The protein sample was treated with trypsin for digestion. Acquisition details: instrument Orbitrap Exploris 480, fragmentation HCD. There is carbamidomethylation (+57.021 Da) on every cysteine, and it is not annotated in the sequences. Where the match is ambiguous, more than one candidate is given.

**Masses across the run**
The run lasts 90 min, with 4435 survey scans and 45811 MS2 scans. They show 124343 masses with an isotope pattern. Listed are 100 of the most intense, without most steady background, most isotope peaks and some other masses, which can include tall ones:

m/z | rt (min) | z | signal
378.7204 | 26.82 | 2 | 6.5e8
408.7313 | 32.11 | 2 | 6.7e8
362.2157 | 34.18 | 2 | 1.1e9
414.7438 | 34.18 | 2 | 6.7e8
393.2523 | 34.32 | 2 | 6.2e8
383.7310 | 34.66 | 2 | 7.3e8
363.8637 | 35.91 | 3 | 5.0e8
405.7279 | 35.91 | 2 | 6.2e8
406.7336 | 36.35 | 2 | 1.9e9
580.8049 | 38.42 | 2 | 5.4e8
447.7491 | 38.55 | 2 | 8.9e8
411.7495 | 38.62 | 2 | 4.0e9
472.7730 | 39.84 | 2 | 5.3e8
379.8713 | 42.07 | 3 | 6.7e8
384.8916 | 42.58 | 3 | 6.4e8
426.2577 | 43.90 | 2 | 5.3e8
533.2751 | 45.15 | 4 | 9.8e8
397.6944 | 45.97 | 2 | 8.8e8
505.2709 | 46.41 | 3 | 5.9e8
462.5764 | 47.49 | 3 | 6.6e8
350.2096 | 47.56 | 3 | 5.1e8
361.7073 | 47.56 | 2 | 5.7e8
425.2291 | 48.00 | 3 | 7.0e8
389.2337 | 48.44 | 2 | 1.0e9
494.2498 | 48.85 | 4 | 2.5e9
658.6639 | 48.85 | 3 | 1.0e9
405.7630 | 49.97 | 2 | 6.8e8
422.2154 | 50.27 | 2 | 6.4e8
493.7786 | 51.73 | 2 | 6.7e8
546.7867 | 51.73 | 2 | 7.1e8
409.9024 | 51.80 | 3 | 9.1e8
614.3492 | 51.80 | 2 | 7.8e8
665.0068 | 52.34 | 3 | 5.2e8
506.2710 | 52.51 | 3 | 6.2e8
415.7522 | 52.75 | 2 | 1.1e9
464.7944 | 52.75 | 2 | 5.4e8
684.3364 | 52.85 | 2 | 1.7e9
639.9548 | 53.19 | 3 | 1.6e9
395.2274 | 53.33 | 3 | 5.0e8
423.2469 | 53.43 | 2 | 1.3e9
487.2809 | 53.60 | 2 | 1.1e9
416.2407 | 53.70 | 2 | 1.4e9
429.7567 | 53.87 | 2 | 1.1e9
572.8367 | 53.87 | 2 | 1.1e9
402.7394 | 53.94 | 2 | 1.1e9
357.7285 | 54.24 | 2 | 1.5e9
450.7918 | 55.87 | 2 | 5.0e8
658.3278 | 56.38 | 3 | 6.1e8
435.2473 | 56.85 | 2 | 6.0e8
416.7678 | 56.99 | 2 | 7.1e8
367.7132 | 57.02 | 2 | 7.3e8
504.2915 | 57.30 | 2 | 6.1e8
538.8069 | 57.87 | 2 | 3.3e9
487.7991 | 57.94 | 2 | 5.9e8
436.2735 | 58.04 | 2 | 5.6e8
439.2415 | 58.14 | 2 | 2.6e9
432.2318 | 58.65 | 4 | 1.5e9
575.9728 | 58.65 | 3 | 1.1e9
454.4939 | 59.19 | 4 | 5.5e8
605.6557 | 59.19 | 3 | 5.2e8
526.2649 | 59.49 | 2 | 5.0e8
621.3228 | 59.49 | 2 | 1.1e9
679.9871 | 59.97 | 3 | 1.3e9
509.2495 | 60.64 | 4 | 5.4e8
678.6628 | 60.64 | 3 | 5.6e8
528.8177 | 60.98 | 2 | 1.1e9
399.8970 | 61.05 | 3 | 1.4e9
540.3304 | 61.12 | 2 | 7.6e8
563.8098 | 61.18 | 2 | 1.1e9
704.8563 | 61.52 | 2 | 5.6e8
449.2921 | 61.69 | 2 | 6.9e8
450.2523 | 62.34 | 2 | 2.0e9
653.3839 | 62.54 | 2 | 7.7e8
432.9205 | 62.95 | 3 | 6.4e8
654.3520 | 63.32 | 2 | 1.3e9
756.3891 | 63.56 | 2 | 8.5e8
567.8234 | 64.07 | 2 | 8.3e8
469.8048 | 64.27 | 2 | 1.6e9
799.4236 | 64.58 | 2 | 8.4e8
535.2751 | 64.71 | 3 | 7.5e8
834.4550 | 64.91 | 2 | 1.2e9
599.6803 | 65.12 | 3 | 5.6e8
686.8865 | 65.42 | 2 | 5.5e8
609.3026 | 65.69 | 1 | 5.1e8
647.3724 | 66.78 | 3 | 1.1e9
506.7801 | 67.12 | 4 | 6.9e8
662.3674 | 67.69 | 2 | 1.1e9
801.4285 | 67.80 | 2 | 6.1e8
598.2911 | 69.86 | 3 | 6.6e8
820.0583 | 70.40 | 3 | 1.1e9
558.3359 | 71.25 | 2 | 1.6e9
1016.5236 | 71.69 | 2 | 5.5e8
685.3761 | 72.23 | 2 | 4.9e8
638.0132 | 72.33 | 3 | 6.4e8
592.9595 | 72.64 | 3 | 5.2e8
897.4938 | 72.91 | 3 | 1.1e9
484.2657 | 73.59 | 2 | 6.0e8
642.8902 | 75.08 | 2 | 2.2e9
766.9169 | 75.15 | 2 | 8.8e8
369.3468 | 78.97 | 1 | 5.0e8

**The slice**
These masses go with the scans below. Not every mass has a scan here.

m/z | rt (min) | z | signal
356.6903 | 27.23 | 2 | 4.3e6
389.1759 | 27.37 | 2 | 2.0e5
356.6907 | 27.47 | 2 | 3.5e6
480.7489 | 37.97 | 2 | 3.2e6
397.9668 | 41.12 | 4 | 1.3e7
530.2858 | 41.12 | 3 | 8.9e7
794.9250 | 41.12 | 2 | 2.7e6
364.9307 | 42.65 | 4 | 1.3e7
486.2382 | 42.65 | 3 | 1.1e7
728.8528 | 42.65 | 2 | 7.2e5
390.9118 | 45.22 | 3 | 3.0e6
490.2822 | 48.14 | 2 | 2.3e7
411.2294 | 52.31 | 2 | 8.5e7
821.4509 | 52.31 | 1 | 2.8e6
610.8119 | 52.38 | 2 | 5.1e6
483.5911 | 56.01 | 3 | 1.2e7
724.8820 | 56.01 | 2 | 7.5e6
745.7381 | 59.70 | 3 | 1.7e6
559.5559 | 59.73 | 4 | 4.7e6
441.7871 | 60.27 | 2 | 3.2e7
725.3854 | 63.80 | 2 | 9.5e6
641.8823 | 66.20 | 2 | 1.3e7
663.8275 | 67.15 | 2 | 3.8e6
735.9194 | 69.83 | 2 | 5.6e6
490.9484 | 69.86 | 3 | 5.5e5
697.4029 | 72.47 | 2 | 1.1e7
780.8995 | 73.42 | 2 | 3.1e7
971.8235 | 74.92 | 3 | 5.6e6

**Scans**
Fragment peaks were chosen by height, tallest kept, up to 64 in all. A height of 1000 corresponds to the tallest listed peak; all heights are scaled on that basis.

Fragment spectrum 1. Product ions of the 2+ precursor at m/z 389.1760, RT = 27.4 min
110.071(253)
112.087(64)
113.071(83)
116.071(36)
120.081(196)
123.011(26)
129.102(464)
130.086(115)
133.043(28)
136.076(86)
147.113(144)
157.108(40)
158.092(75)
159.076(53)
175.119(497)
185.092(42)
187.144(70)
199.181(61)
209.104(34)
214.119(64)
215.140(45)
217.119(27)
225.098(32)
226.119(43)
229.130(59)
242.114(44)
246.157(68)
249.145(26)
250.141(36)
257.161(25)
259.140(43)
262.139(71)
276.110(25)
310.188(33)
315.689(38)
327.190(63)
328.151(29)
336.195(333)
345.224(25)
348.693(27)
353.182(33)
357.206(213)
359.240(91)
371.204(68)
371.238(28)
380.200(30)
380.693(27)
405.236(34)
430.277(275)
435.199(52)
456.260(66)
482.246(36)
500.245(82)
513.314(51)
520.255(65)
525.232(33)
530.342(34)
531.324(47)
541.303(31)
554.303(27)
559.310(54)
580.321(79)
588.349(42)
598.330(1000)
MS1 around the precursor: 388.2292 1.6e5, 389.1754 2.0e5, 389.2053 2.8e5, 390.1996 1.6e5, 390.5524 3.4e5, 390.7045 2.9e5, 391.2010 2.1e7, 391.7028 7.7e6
Fragment assignments: none made
Peptide call: none found

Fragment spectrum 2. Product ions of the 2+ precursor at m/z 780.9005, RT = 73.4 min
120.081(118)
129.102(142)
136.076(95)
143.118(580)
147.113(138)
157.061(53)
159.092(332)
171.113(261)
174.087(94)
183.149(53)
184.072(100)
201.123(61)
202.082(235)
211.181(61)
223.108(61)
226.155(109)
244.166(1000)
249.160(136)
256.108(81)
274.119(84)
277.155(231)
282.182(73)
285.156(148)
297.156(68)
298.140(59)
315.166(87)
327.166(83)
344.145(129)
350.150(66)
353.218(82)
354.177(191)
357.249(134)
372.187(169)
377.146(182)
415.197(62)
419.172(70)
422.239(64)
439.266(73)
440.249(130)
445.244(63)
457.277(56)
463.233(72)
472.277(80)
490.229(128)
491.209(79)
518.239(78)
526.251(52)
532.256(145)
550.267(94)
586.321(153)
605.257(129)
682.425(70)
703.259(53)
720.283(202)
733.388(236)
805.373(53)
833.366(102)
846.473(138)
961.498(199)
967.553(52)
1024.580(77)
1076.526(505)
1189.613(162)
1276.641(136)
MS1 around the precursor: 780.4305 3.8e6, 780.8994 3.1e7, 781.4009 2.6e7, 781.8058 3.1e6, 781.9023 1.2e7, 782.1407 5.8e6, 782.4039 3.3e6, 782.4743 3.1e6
Fragment assignments:
mz,ion
147.11,y1
244.17,y2
357.25,y3
472.28,y4
586.32,y5
733.39,y6
846.47,y7
961.50,y8
1076.53,y9
1189.61,y10
1276.64,y11
171.11,b2
285.16,b3
372.19,b4
129.10,y1-H2O
226.16,y2-H2O
354.18,b4-H2O
143.12,a2
174.09,int(NS-CO)
184.07,int(NS-H2O)
201.12,int(SL)
202.08,int(NS)
297.16,int(LNS-H2O)
315.17,int(LNS)
344.15,int(LDD)
377.15,int(FND)
490.23,int(DLFN)
120.08,immonium F
Peptide call: GLNSLDDLFNDIPK [secure, 99%]

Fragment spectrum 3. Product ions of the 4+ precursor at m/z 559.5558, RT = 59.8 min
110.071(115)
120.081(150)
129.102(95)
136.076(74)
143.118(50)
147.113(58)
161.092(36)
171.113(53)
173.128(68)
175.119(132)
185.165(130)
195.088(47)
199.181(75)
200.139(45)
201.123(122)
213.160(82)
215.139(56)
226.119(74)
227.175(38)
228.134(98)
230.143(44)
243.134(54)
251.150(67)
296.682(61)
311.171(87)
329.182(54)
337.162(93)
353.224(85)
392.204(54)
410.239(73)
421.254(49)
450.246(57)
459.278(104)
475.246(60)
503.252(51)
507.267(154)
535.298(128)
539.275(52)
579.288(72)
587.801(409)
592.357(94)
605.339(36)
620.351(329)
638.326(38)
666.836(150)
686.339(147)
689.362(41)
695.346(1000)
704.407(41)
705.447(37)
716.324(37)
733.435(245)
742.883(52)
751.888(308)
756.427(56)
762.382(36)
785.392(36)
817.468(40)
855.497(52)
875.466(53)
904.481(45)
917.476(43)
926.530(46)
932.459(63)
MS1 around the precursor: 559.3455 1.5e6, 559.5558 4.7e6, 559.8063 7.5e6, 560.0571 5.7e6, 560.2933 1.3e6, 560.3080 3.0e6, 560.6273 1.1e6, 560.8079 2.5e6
Fragment assignments:
mz,ion
175.12,y1
459.28,y3
230.14,y3²⁺
475.25,y7²⁺
539.28,y8²⁺
587.80,y9²⁺
392.20,y9³⁺
638.33,y10²⁺
666.84,y11²⁺
695.35,y12²⁺
751.89,y13²⁺
337.16,b3
450.25,b4
507.27,b5
620.35,b6
733.44,b7
785.39,y6-NH3
932.46,y7-NH3
579.29,y9-NH3²⁺
686.34,y12-H2O²⁺
742.88,y13-H2O²⁺
592.36,a6
143.12,int(LG-CO)
171.11,int(LG)
199.18,int(IL-CO)
226.12,int(PQ)
227.18,int(IL)
228.13,int(LGG)
251.15,int(HL)
329.18,int(LGGT)
421.25,int(HLGI)
716.32,int(PQFVED)
110.07,immonium H
120.08,immonium F
Peptide call: AQHLGILLGGTPQFVEDQRR [secure, 99%]

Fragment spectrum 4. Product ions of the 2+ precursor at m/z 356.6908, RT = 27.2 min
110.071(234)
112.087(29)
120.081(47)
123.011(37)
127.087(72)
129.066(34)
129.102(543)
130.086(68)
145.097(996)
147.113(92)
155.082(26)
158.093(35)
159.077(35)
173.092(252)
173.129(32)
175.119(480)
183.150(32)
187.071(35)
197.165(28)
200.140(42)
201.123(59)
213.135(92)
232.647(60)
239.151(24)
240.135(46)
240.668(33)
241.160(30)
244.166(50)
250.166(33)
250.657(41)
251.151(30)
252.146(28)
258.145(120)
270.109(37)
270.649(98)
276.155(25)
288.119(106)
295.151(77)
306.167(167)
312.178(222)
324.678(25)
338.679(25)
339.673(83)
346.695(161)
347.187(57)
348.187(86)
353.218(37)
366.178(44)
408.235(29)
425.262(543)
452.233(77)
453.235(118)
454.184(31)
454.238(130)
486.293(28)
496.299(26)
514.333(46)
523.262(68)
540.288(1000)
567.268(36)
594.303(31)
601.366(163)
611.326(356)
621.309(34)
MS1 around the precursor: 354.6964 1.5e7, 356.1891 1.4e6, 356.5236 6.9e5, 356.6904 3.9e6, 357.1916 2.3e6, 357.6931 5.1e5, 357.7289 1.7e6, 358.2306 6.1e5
Fragment assignments: none made
Peptide call: no confident match

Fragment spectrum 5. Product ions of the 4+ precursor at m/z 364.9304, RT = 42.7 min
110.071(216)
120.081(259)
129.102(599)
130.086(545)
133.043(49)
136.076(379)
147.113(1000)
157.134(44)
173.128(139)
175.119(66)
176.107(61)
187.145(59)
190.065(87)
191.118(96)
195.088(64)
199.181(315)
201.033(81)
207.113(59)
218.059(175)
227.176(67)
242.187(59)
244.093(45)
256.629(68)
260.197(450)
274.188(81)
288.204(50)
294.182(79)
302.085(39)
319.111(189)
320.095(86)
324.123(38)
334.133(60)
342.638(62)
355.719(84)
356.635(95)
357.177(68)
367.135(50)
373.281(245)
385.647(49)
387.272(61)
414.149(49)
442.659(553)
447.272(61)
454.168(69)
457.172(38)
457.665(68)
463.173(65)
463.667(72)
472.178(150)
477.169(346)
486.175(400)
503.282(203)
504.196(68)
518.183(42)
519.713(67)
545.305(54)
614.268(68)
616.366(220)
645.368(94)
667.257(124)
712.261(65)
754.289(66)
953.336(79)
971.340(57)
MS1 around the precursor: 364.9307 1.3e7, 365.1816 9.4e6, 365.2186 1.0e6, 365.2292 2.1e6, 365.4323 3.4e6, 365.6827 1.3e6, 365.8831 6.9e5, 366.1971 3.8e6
Fragment assignments:
mz,ion
147.11,y1
260.20,y2
373.28,y3
187.15,y3²⁺
218.06,b2
518.18,b4
712.26,b6
356.64,b6²⁺
442.66,b8²⁺
971.34,b9
486.18,b9²⁺
129.10,y1-H2O
130.09,y1-NH3
242.19,y2-H2O
953.34,b9-H2O
477.17,b9-H2O²⁺
190.07,a2
195.09,int(HG)
199.18,int(LL-CO)
227.18,int(LL)
367.14,int(GHGD)
110.07,immonium H
133.04,immonium C(cam)
136.08,immonium Y
Peptide call: GCYHGHGDSLLIK [secure, 99%]

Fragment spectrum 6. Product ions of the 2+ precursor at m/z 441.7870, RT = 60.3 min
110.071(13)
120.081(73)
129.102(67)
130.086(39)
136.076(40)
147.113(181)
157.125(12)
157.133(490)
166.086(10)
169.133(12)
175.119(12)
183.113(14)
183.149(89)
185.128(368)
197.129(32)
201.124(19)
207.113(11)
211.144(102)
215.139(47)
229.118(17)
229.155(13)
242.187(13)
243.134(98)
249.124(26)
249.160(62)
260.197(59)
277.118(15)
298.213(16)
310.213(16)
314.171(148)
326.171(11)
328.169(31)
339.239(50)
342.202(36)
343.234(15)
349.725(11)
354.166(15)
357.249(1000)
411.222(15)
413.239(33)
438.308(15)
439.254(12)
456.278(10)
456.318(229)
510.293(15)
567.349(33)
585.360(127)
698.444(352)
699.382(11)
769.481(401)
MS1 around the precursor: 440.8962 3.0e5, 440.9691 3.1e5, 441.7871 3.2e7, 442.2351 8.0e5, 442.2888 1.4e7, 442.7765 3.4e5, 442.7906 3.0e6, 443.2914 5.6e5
Fragment assignments:
mz,ion
147.11,y1
260.20,y2
357.25,y3
456.32,y4
585.36,y5
698.44,y6
349.73,y6²⁺
769.48,y7
185.13,b2
298.21,b3
129.10,y1-H2O
130.09,y1-NH3
242.19,y2-H2O
339.24,y3-H2O
438.31,y4-H2O
567.35,y5-H2O
157.13,a2
169.13,int(VP-CO)
183.15,int(PL-CO)
197.13,int(VP)
201.12,int(EV-CO)
211.14,int(PL)
215.14,int(LE-CO)
229.12,int(EV)
243.13,int(LE)
310.21,int(VPL)
314.17,int(ALE)
326.17,int(EVP)
342.20,int(LEV)
413.24,int(ALEV)
439.25,int(LEVP)
Peptide call: IALEVPLK [secure, 99%]

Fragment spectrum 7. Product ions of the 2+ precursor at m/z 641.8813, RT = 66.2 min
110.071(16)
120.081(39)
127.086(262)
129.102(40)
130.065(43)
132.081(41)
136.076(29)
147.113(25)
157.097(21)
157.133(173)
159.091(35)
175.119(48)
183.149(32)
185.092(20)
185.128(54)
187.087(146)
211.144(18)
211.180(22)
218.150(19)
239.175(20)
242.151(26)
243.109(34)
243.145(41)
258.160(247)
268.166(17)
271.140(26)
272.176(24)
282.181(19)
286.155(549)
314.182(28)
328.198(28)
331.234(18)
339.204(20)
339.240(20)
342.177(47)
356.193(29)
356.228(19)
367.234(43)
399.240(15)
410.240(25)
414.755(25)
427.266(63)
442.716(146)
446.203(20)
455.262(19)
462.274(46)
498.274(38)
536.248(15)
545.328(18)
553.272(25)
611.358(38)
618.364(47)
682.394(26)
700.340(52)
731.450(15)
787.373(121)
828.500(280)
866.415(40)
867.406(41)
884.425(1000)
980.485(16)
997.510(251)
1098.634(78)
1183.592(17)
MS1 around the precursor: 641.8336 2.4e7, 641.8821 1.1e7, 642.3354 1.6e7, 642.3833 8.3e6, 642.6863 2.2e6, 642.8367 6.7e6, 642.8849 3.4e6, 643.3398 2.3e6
Fragment assignments:
mz,ion
147.11,y1
218.15,y2
331.23,y3
462.27,y4
618.36,y6
731.45,y7
828.50,y8
414.76,y8²⁺
1098.63,y12
185.13,b2
242.15,b3
356.19,b5
455.26,b6
129.10,y1-H2O
157.13,a2
328.20,a5
427.27,a6
Peptide call: ALGGGVPIGVMLAK [secure, 99%]

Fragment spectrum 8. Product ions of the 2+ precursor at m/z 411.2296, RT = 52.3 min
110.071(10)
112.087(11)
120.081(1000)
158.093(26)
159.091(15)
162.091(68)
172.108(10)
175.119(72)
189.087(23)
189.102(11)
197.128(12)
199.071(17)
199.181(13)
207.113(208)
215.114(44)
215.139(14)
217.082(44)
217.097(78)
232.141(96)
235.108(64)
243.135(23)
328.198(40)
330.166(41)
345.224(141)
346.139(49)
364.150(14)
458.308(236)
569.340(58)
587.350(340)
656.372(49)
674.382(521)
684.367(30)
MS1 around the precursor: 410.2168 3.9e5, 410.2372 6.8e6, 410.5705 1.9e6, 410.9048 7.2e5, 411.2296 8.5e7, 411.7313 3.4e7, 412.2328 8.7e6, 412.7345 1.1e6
Fragment assignments:
mz,ion
175.12,y1
232.14,y2
345.22,y3
458.31,y4
587.35,y5
674.38,y6
235.11,b2
364.15,b3
158.09,y1-NH3
215.11,y2-NH3
328.20,y3-NH3
569.34,y5-H2O
656.37,y6-H2O
217.10,b2-H2O
346.14,b3-H2O
207.11,a2
189.09,int(SE-CO)
199.07,int(SE-H2O)
215.14,int(EL-CO)
217.08,int(SE)
243.14,int(EL)
330.17,int(SEL)
112.09,immonium R-NH3
120.08,immonium F
Peptide call: FSELLGR [probable, 95%]

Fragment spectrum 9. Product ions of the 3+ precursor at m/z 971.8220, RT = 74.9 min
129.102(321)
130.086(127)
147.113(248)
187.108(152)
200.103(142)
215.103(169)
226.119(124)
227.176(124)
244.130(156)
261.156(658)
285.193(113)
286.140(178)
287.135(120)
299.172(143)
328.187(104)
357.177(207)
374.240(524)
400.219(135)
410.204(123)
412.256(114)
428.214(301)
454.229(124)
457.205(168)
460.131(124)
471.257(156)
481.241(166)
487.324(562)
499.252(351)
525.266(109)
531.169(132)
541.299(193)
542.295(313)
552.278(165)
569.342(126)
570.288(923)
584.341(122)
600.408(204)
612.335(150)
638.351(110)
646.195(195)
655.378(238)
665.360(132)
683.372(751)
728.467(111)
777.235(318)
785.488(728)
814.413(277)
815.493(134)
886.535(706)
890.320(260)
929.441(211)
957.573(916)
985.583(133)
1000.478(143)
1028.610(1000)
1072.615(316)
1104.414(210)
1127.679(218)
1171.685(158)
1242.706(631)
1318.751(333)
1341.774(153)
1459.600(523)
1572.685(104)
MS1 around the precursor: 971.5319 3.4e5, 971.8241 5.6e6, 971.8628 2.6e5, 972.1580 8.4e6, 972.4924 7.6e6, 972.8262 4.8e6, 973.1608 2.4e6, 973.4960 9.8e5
Fragment assignments:
mz,ion
147.11,y1
261.16,y2
374.24,y3
487.32,y4
600.41,y5
728.47,y6
785.49,y7
886.54,y8
957.57,y9
1028.61,y10
1127.68,y11
1242.71,y12
1341.77,y13
200.10,b3
428.21,b5
499.25,b6
570.29,b7
683.37,b8
814.41,b9
929.44,b10
1000.48,b11
1459.60,b15
1572.69,b16
129.10,y1-H2O
130.09,y1-NH3
244.13,y2-NH3
410.20,b5-H2O
481.24,b6-H2O
552.28,b7-H2O
665.36,b8-H2O
400.22,a5
471.26,a6
542.30,a7
655.38,a8
187.11,int(VD-CO)
215.10,int(VD)
227.18,int(IL)
286.14,int(GLD)
287.14,int(TGQ)
299.17,int(GQI)
328.19,int(DLV)
357.18,int(AGLD)
412.26,int(GQIL)
460.13,int(NDDD)
Peptide call: AAGLDAAIMDANDDDLVDVAATGQILLNK [secure, 99%]

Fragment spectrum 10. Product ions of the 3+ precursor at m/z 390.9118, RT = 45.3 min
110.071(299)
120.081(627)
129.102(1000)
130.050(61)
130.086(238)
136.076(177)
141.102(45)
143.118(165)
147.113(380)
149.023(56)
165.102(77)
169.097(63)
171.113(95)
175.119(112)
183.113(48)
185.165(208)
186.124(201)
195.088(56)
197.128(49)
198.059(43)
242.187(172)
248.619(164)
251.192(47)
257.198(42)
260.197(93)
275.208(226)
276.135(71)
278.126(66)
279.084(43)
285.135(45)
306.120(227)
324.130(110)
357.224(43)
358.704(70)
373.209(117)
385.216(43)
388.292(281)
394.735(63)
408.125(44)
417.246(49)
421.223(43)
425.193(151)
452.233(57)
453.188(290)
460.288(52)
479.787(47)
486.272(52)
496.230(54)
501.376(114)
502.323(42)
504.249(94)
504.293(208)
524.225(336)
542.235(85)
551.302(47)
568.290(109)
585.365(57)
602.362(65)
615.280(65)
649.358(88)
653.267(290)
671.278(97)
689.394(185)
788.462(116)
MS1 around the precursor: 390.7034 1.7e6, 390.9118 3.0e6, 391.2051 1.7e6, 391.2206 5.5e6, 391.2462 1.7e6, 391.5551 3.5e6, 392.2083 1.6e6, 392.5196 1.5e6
Fragment assignments:
mz,ion
147.11,y1
417.25,y5
602.36,y7
689.39,y8
788.46,y9
394.74,y9²⁺
479.79,y11²⁺
129.10,y1-H2O
130.09,y1-NH3
186.12,y2-H2O
504.29,b12-NH3²⁺
185.17,a2
242.19,a3
Peptide call: VIGIVSGKGGVGK [secure, 99%]
Likely interfering peptide: EGHFAEILKK (3+), giving y2 275.21, b3 324.13, y3 388.29, y4 501.38, b5 542.24, b6 671.28

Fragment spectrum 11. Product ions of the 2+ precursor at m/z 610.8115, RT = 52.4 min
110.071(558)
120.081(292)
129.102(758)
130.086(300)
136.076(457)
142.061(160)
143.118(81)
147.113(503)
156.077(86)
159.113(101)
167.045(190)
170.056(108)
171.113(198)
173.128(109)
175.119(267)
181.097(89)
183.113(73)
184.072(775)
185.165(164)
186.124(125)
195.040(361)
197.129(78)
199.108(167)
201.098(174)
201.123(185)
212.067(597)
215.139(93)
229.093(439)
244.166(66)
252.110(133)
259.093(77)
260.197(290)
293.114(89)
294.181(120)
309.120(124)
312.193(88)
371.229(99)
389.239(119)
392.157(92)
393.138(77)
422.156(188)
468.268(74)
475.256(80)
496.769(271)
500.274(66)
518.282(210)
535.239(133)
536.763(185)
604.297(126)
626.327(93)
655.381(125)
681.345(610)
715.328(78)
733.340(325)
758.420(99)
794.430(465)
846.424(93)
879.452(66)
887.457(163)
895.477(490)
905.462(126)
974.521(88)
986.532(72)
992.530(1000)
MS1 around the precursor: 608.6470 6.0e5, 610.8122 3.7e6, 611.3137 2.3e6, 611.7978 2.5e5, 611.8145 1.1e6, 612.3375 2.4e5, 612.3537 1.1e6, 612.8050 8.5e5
Fragment assignments:
mz,ion
147.11,y1
260.20,y2
389.24,y3
518.28,y4
681.35,y5
794.43,y6
895.48,y7
992.53,y8
496.77,y8²⁺
229.09,b2
129.10,y1-H2O
130.09,y1-NH3
371.23,y3-H2O
500.27,y4-H2O
974.52,y8-H2O
212.07,b2-NH3
309.12,b3-NH3
201.10,a2
171.11,int(PT-CO)
181.10,int(PT-H2O)
197.13,int(TL-H2O)
199.11,int(PT)
215.14,int(TL)
259.09,int(EE)
293.11,int(YE)
294.18,int(PTL-H2O)
312.19,int(PTL)
422.16,int(YEE)
475.26,int(PTLY)
535.24,int(LYEE)
604.30,int(PTLYE)
733.34,int(PTLYEE)
136.08,immonium Y
Peptide call: NNPTLYEEIK [secure, 99%]

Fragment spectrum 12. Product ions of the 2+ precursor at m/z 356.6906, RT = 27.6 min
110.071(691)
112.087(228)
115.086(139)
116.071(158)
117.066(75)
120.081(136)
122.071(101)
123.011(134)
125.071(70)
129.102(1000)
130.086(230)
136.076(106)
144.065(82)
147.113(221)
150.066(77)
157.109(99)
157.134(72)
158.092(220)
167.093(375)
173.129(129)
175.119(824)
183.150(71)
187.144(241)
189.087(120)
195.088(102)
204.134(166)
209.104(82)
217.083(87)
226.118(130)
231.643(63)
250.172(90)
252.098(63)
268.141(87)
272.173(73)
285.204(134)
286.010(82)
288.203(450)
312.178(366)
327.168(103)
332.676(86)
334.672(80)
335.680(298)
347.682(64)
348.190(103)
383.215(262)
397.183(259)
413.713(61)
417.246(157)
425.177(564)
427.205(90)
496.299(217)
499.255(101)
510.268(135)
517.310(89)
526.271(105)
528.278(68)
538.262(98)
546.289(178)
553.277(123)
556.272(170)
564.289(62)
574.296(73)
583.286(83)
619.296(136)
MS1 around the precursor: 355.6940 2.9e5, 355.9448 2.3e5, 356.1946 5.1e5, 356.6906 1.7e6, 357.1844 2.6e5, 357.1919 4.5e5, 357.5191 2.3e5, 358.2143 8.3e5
Fragment assignments: none made
Peptide call: no confident match

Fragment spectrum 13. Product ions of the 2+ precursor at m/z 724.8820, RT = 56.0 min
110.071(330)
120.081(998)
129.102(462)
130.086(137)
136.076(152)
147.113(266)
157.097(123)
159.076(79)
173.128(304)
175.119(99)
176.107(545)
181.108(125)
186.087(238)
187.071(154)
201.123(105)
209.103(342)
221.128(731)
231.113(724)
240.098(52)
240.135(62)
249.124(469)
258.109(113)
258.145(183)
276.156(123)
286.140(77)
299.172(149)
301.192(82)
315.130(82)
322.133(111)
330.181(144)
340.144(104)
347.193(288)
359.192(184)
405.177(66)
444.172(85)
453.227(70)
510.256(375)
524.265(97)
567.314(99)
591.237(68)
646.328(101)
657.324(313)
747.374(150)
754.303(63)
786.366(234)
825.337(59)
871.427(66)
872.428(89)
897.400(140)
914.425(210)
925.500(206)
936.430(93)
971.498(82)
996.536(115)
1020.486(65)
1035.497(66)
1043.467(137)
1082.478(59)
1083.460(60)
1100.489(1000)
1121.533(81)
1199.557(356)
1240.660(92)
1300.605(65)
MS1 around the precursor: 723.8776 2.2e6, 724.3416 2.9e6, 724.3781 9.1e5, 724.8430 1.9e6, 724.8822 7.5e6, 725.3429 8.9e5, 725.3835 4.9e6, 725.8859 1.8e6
Fragment assignments:
mz,ion
147.11,y1
359.19,y3
925.50,y9
996.54,y10
1240.66,y12
209.10,b2
340.14,b3
453.23,b4
524.27,b5
129.10,y1-H2O
130.09,y1-NH3
322.13,b3-H2O
181.11,a2
110.07,immonium H
Peptide call: HAMIAPGLGLEPDK [probable, 85%]

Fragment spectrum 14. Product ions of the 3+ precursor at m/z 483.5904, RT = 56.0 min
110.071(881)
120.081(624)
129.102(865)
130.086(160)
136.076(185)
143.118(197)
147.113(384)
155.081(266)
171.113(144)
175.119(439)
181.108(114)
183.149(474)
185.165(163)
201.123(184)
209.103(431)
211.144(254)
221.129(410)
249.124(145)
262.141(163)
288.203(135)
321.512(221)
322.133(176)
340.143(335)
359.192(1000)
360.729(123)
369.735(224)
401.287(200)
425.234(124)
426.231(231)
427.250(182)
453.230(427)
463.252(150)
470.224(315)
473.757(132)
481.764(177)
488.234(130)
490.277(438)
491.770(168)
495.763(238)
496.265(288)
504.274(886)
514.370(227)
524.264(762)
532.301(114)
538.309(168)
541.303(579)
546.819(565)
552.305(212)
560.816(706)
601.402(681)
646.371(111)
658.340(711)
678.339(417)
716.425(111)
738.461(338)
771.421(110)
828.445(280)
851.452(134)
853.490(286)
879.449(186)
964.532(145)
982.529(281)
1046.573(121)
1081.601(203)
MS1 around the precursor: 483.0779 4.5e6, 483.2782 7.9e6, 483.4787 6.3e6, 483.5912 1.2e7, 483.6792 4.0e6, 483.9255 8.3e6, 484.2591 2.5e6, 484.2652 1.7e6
Same neutral mass as scan 13, at another charge and at about the same time. Shared peaks include that scan's b2, b3, b4, b5, y1 and y3.
Fragment assignments:
mz,ion
147.11,y1
262.14,y2
359.19,y3
488.23,y4
658.34,y6
771.42,y7
828.45,y8
463.25,y9²⁺
209.10,b2
340.14,b3
453.23,b4
524.26,b5
678.34,b7
129.10,y1-H2O
130.09,y1-NH3
470.22,y4-H2O
322.13,b3-H2O
181.11,a2
425.23,a4
110.07,immonium H
Peptide call: HAMIAPGLGLEPDK [secure, 99%]

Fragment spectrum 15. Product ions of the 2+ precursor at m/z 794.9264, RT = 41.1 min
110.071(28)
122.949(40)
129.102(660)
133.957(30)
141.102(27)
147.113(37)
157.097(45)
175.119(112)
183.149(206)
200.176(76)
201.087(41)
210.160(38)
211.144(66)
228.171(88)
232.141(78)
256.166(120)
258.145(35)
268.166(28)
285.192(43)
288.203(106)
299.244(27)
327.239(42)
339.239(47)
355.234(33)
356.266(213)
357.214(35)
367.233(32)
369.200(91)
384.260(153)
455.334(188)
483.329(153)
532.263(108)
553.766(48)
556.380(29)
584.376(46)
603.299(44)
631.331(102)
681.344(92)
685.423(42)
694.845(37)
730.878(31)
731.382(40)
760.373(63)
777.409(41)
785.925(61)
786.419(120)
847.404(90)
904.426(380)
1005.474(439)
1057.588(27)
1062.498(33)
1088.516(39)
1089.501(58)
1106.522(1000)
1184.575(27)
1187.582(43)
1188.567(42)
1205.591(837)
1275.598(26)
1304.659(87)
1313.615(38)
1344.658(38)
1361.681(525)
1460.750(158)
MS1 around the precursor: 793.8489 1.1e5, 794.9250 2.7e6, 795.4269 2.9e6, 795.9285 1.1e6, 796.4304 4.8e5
Fragment assignments:
mz,ion
175.12,y1
232.14,y2
369.20,y3
532.26,y4
631.33,y5
760.37,y6
847.40,y7
904.43,y8
1005.47,y9
1106.52,y10
553.77,y10²⁺
1205.59,y11
603.30,y11²⁺
1304.66,y12
1361.68,y13
681.34,y13²⁺
1460.75,y14
730.88,y14²⁺
228.17,b2
285.19,b3
384.26,b4
483.33,b5
584.38,b6
685.42,b7
1057.59,b11
1088.52,y10-H2O
1089.50,y10-NH3
1187.58,y11-H2O
1188.57,y11-NH3
1344.66,y13-NH3
210.16,b2-H2O
211.14,b2-NH3
268.17,b3-NH3
367.23,b4-NH3
200.18,a2
356.27,a4
455.33,a5
556.38,a6
785.93,prec-H2O²⁺
786.42,prec-NH3²⁺
129.10,int(VG-CO)
157.10,int(VG)
256.17,int(VGV)
355.23,int(VGVV)
357.21,int(GVVT)
110.07,immonium H
731.38,y14²⁺ 13C
Peptide call: KVGVVTTGSEVYHGR [secure, 99%]

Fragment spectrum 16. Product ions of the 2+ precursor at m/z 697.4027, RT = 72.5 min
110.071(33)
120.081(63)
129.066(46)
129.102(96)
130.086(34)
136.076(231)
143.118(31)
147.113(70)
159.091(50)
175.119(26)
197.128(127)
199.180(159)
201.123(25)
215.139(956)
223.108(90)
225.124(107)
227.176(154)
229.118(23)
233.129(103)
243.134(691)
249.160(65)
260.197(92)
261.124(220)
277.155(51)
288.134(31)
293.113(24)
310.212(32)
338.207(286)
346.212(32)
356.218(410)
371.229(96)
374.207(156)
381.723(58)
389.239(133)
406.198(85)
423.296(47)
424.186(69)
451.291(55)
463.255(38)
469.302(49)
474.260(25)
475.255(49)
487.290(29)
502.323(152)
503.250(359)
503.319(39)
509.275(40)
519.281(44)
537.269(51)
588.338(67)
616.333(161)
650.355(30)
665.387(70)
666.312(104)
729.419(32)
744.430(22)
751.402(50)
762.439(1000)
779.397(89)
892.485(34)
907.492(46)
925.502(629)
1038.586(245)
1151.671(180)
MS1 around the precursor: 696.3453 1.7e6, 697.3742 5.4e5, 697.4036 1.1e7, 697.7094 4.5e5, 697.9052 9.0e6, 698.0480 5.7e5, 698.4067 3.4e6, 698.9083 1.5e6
Fragment assignments:
mz,ion
147.11,y1
260.20,y2
389.24,y3
502.32,y4
665.39,y5
762.44,y6
381.72,y6²⁺
925.50,y7
463.26,y7²⁺
1038.59,y8
1151.67,y9
243.13,b2
356.22,b3
469.30,b4
729.42,b6
892.49,b7
129.10,y1-H2O
130.09,y1-NH3
371.23,y3-H2O
744.43,y6-H2O
907.49,y7-H2O
225.12,b2-H2O
338.21,b3-H2O
451.29,b4-H2O
215.14,a2
199.18,int(IL-CO)
227.18,int(IL)
233.13,int(YP-CO)
249.16,int(LY-CO)
261.12,int(YP)
277.16,int(LY)
374.21,int(LYP)
406.20,int(YIE)
424.19,int(YPY)
487.29,int(LLYP)
503.25,int(PYIE)
503.32,int(ILLY)
519.28,int(YIEL)
537.27,int(LYPY)
616.33,int(PYIEL)
136.08,immonium Y
Peptide call: EILLYPYIELK [secure, 99%]

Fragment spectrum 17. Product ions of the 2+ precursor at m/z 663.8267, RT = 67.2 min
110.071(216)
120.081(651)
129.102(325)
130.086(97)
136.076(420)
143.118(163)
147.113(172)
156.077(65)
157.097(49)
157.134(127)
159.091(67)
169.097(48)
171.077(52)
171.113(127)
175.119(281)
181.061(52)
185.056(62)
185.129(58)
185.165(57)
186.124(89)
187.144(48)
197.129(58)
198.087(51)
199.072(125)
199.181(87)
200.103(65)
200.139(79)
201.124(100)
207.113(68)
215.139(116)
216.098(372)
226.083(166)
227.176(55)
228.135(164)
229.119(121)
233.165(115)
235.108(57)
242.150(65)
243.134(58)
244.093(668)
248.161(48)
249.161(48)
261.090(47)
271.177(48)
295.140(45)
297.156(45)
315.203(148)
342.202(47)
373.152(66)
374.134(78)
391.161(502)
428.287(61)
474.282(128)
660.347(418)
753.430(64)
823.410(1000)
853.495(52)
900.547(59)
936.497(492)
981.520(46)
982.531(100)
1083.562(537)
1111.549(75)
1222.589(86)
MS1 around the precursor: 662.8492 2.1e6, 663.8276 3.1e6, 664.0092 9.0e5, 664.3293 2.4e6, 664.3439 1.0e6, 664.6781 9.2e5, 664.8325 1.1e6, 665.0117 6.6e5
Fragment assignments:
mz,ion
175.12,y1
474.28,y3
660.35,y5
823.41,y6
936.50,y7
1083.56,y8
244.09,b2
391.16,b3
271.18,y2-NH3
226.08,b2-H2O
373.15,b3-H2O
374.13,b3-NH3
216.10,a2
120.08,immonium F
136.08,immonium Y
159.09,immonium W
Peptide call: NEFIYGEWLR [secure, 99%]

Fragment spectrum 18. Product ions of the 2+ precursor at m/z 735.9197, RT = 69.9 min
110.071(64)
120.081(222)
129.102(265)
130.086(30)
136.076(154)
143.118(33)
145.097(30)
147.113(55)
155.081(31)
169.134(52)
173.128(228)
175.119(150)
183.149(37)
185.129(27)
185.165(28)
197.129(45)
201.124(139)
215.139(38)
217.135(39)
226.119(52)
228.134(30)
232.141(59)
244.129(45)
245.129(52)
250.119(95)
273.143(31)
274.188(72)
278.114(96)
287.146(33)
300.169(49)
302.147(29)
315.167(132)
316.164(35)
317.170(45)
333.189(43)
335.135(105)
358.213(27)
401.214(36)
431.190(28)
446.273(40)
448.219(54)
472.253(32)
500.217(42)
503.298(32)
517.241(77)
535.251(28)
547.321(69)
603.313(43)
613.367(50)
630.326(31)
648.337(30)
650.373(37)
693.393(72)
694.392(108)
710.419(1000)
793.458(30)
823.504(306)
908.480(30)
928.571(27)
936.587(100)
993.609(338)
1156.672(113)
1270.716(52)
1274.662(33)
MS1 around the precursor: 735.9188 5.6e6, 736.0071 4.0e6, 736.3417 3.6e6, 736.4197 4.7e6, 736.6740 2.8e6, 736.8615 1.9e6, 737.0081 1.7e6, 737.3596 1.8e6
Fragment assignments:
mz,ion
175.12,y1
274.19,y2
613.37,y5
710.42,y6
823.50,y7
936.59,y8
993.61,y9
1156.67,y10
1270.72,y11
201.12,b2
315.17,b3
535.25,b5
648.34,b6
693.39,y6-NH3
517.24,b5-H2O
630.33,b6-H2O
173.13,a2
228.13,int(IN)
250.12,int(NY-CO)
278.11,int(NY)
335.14,int(NYG)
448.22,int(INYG)
136.08,immonium Y
Peptide call: SINYGLLPPLEVR [secure, 99%]

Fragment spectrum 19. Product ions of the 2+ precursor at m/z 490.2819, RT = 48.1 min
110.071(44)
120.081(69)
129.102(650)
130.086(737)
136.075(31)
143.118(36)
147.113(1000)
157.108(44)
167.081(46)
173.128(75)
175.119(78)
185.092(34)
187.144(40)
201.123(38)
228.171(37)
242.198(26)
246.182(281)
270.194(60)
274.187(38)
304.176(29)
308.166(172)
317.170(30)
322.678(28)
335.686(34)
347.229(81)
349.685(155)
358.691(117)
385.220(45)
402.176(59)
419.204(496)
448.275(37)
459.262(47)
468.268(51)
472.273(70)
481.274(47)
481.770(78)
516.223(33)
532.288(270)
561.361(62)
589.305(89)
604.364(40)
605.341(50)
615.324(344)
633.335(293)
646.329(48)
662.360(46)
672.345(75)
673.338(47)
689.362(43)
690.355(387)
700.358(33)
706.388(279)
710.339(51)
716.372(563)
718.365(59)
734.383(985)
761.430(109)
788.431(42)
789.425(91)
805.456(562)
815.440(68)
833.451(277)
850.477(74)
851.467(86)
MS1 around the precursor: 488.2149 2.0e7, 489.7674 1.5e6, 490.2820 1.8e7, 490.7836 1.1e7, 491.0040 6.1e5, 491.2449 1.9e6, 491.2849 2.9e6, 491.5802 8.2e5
Fragment assignments:
mz,ion
147.11,y1
246.18,y2
347.23,y3
448.28,y4
561.36,y5
304.18,b2
419.20,b3
532.29,b4
633.34,b5
317.17,b5²⁺
734.38,b6
833.45,b7
129.10,y1-H2O
130.09,y1-NH3
228.17,y2-H2O
402.18,b3-NH3
615.32,b5-H2O
308.17,b5-H2O²⁺
716.37,b6-H2O
358.69,b6-H2O²⁺
815.44,b7-H2O
605.34,a5
706.39,a6
805.46,a7
481.27,prec-H2O²⁺
481.77,prec-NH3²⁺
173.13,int(TV-CO)
201.12,int(TV)
120.08,immonium F
Peptide call: RFDITTVK [secure, 99%]

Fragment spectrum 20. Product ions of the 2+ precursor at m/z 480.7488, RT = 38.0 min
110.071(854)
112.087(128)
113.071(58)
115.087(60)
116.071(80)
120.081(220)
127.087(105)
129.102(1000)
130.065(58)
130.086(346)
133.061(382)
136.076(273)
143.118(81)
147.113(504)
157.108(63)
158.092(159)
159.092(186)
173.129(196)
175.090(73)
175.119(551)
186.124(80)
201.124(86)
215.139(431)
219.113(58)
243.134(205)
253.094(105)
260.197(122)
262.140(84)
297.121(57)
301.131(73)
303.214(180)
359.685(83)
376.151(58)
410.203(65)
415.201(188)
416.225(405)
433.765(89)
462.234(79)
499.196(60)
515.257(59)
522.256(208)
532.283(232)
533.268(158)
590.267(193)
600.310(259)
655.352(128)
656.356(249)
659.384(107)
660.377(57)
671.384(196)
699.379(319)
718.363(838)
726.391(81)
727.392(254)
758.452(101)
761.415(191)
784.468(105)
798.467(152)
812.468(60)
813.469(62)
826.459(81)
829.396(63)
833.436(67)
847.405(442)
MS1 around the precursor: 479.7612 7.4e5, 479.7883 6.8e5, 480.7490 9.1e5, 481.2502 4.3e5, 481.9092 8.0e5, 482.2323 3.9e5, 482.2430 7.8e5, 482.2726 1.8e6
Fragment assignments:
mz,ion
147.11,y1
303.21,y2
532.28,y4
718.36,y5
359.69,y5²⁺
847.41,y6
243.13,b2
129.10,y1-H2O
130.09,y1-NH3
515.26,y4-NH3
829.40,y6-H2O
415.20,y6-H2O²⁺
215.14,a2
112.09,immonium R-NH3
159.09,immonium W
Peptide call: IEWNDRK [probable, 85%]

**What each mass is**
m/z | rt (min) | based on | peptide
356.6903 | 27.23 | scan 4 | not assigned
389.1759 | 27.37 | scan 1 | not assigned
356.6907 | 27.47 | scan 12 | not assigned
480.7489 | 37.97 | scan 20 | IEWNDRK
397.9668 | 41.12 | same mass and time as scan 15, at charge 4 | KVGVVTTGSEVYHGR
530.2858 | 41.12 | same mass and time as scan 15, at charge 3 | KVGVVTTGSEVYHGR
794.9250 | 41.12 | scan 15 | KVGVVTTGSEVYHGR
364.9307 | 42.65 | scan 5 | GCYHGHGDSLLIK
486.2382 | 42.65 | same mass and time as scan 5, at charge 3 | GCYHGHGDSLLIK
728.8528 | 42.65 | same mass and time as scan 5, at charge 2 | GCYHGHGDSLLIK
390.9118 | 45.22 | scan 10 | VIGIVSGKGGVGK
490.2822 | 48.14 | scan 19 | RFDITTVK
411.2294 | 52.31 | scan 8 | FSELLGR
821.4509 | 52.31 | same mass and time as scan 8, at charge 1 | FSELLGR
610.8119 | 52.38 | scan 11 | NNPTLYEEIK
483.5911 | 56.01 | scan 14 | HAMIAPGLGLEPDK
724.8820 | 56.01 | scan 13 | HAMIAPGLGLEPDK
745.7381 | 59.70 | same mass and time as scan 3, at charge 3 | AQHLGILLGGTPQFVEDQRR
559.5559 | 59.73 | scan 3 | AQHLGILLGGTPQFVEDQRR
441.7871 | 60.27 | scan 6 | IALEVPLK
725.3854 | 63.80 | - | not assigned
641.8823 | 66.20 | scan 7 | ALGGGVPIGVMLAK
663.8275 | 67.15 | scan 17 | NEFIYGEWLR
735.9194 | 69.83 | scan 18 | SINYGLLPPLEVR
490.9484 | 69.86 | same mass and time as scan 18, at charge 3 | SINYGLLPPLEVR
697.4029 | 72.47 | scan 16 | EILLYPYIELK
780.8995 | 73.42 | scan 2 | GLNSLDDLFNDIPK
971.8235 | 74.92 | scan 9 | AAGLDAAIMDANDDDLVDVAATGQILLNK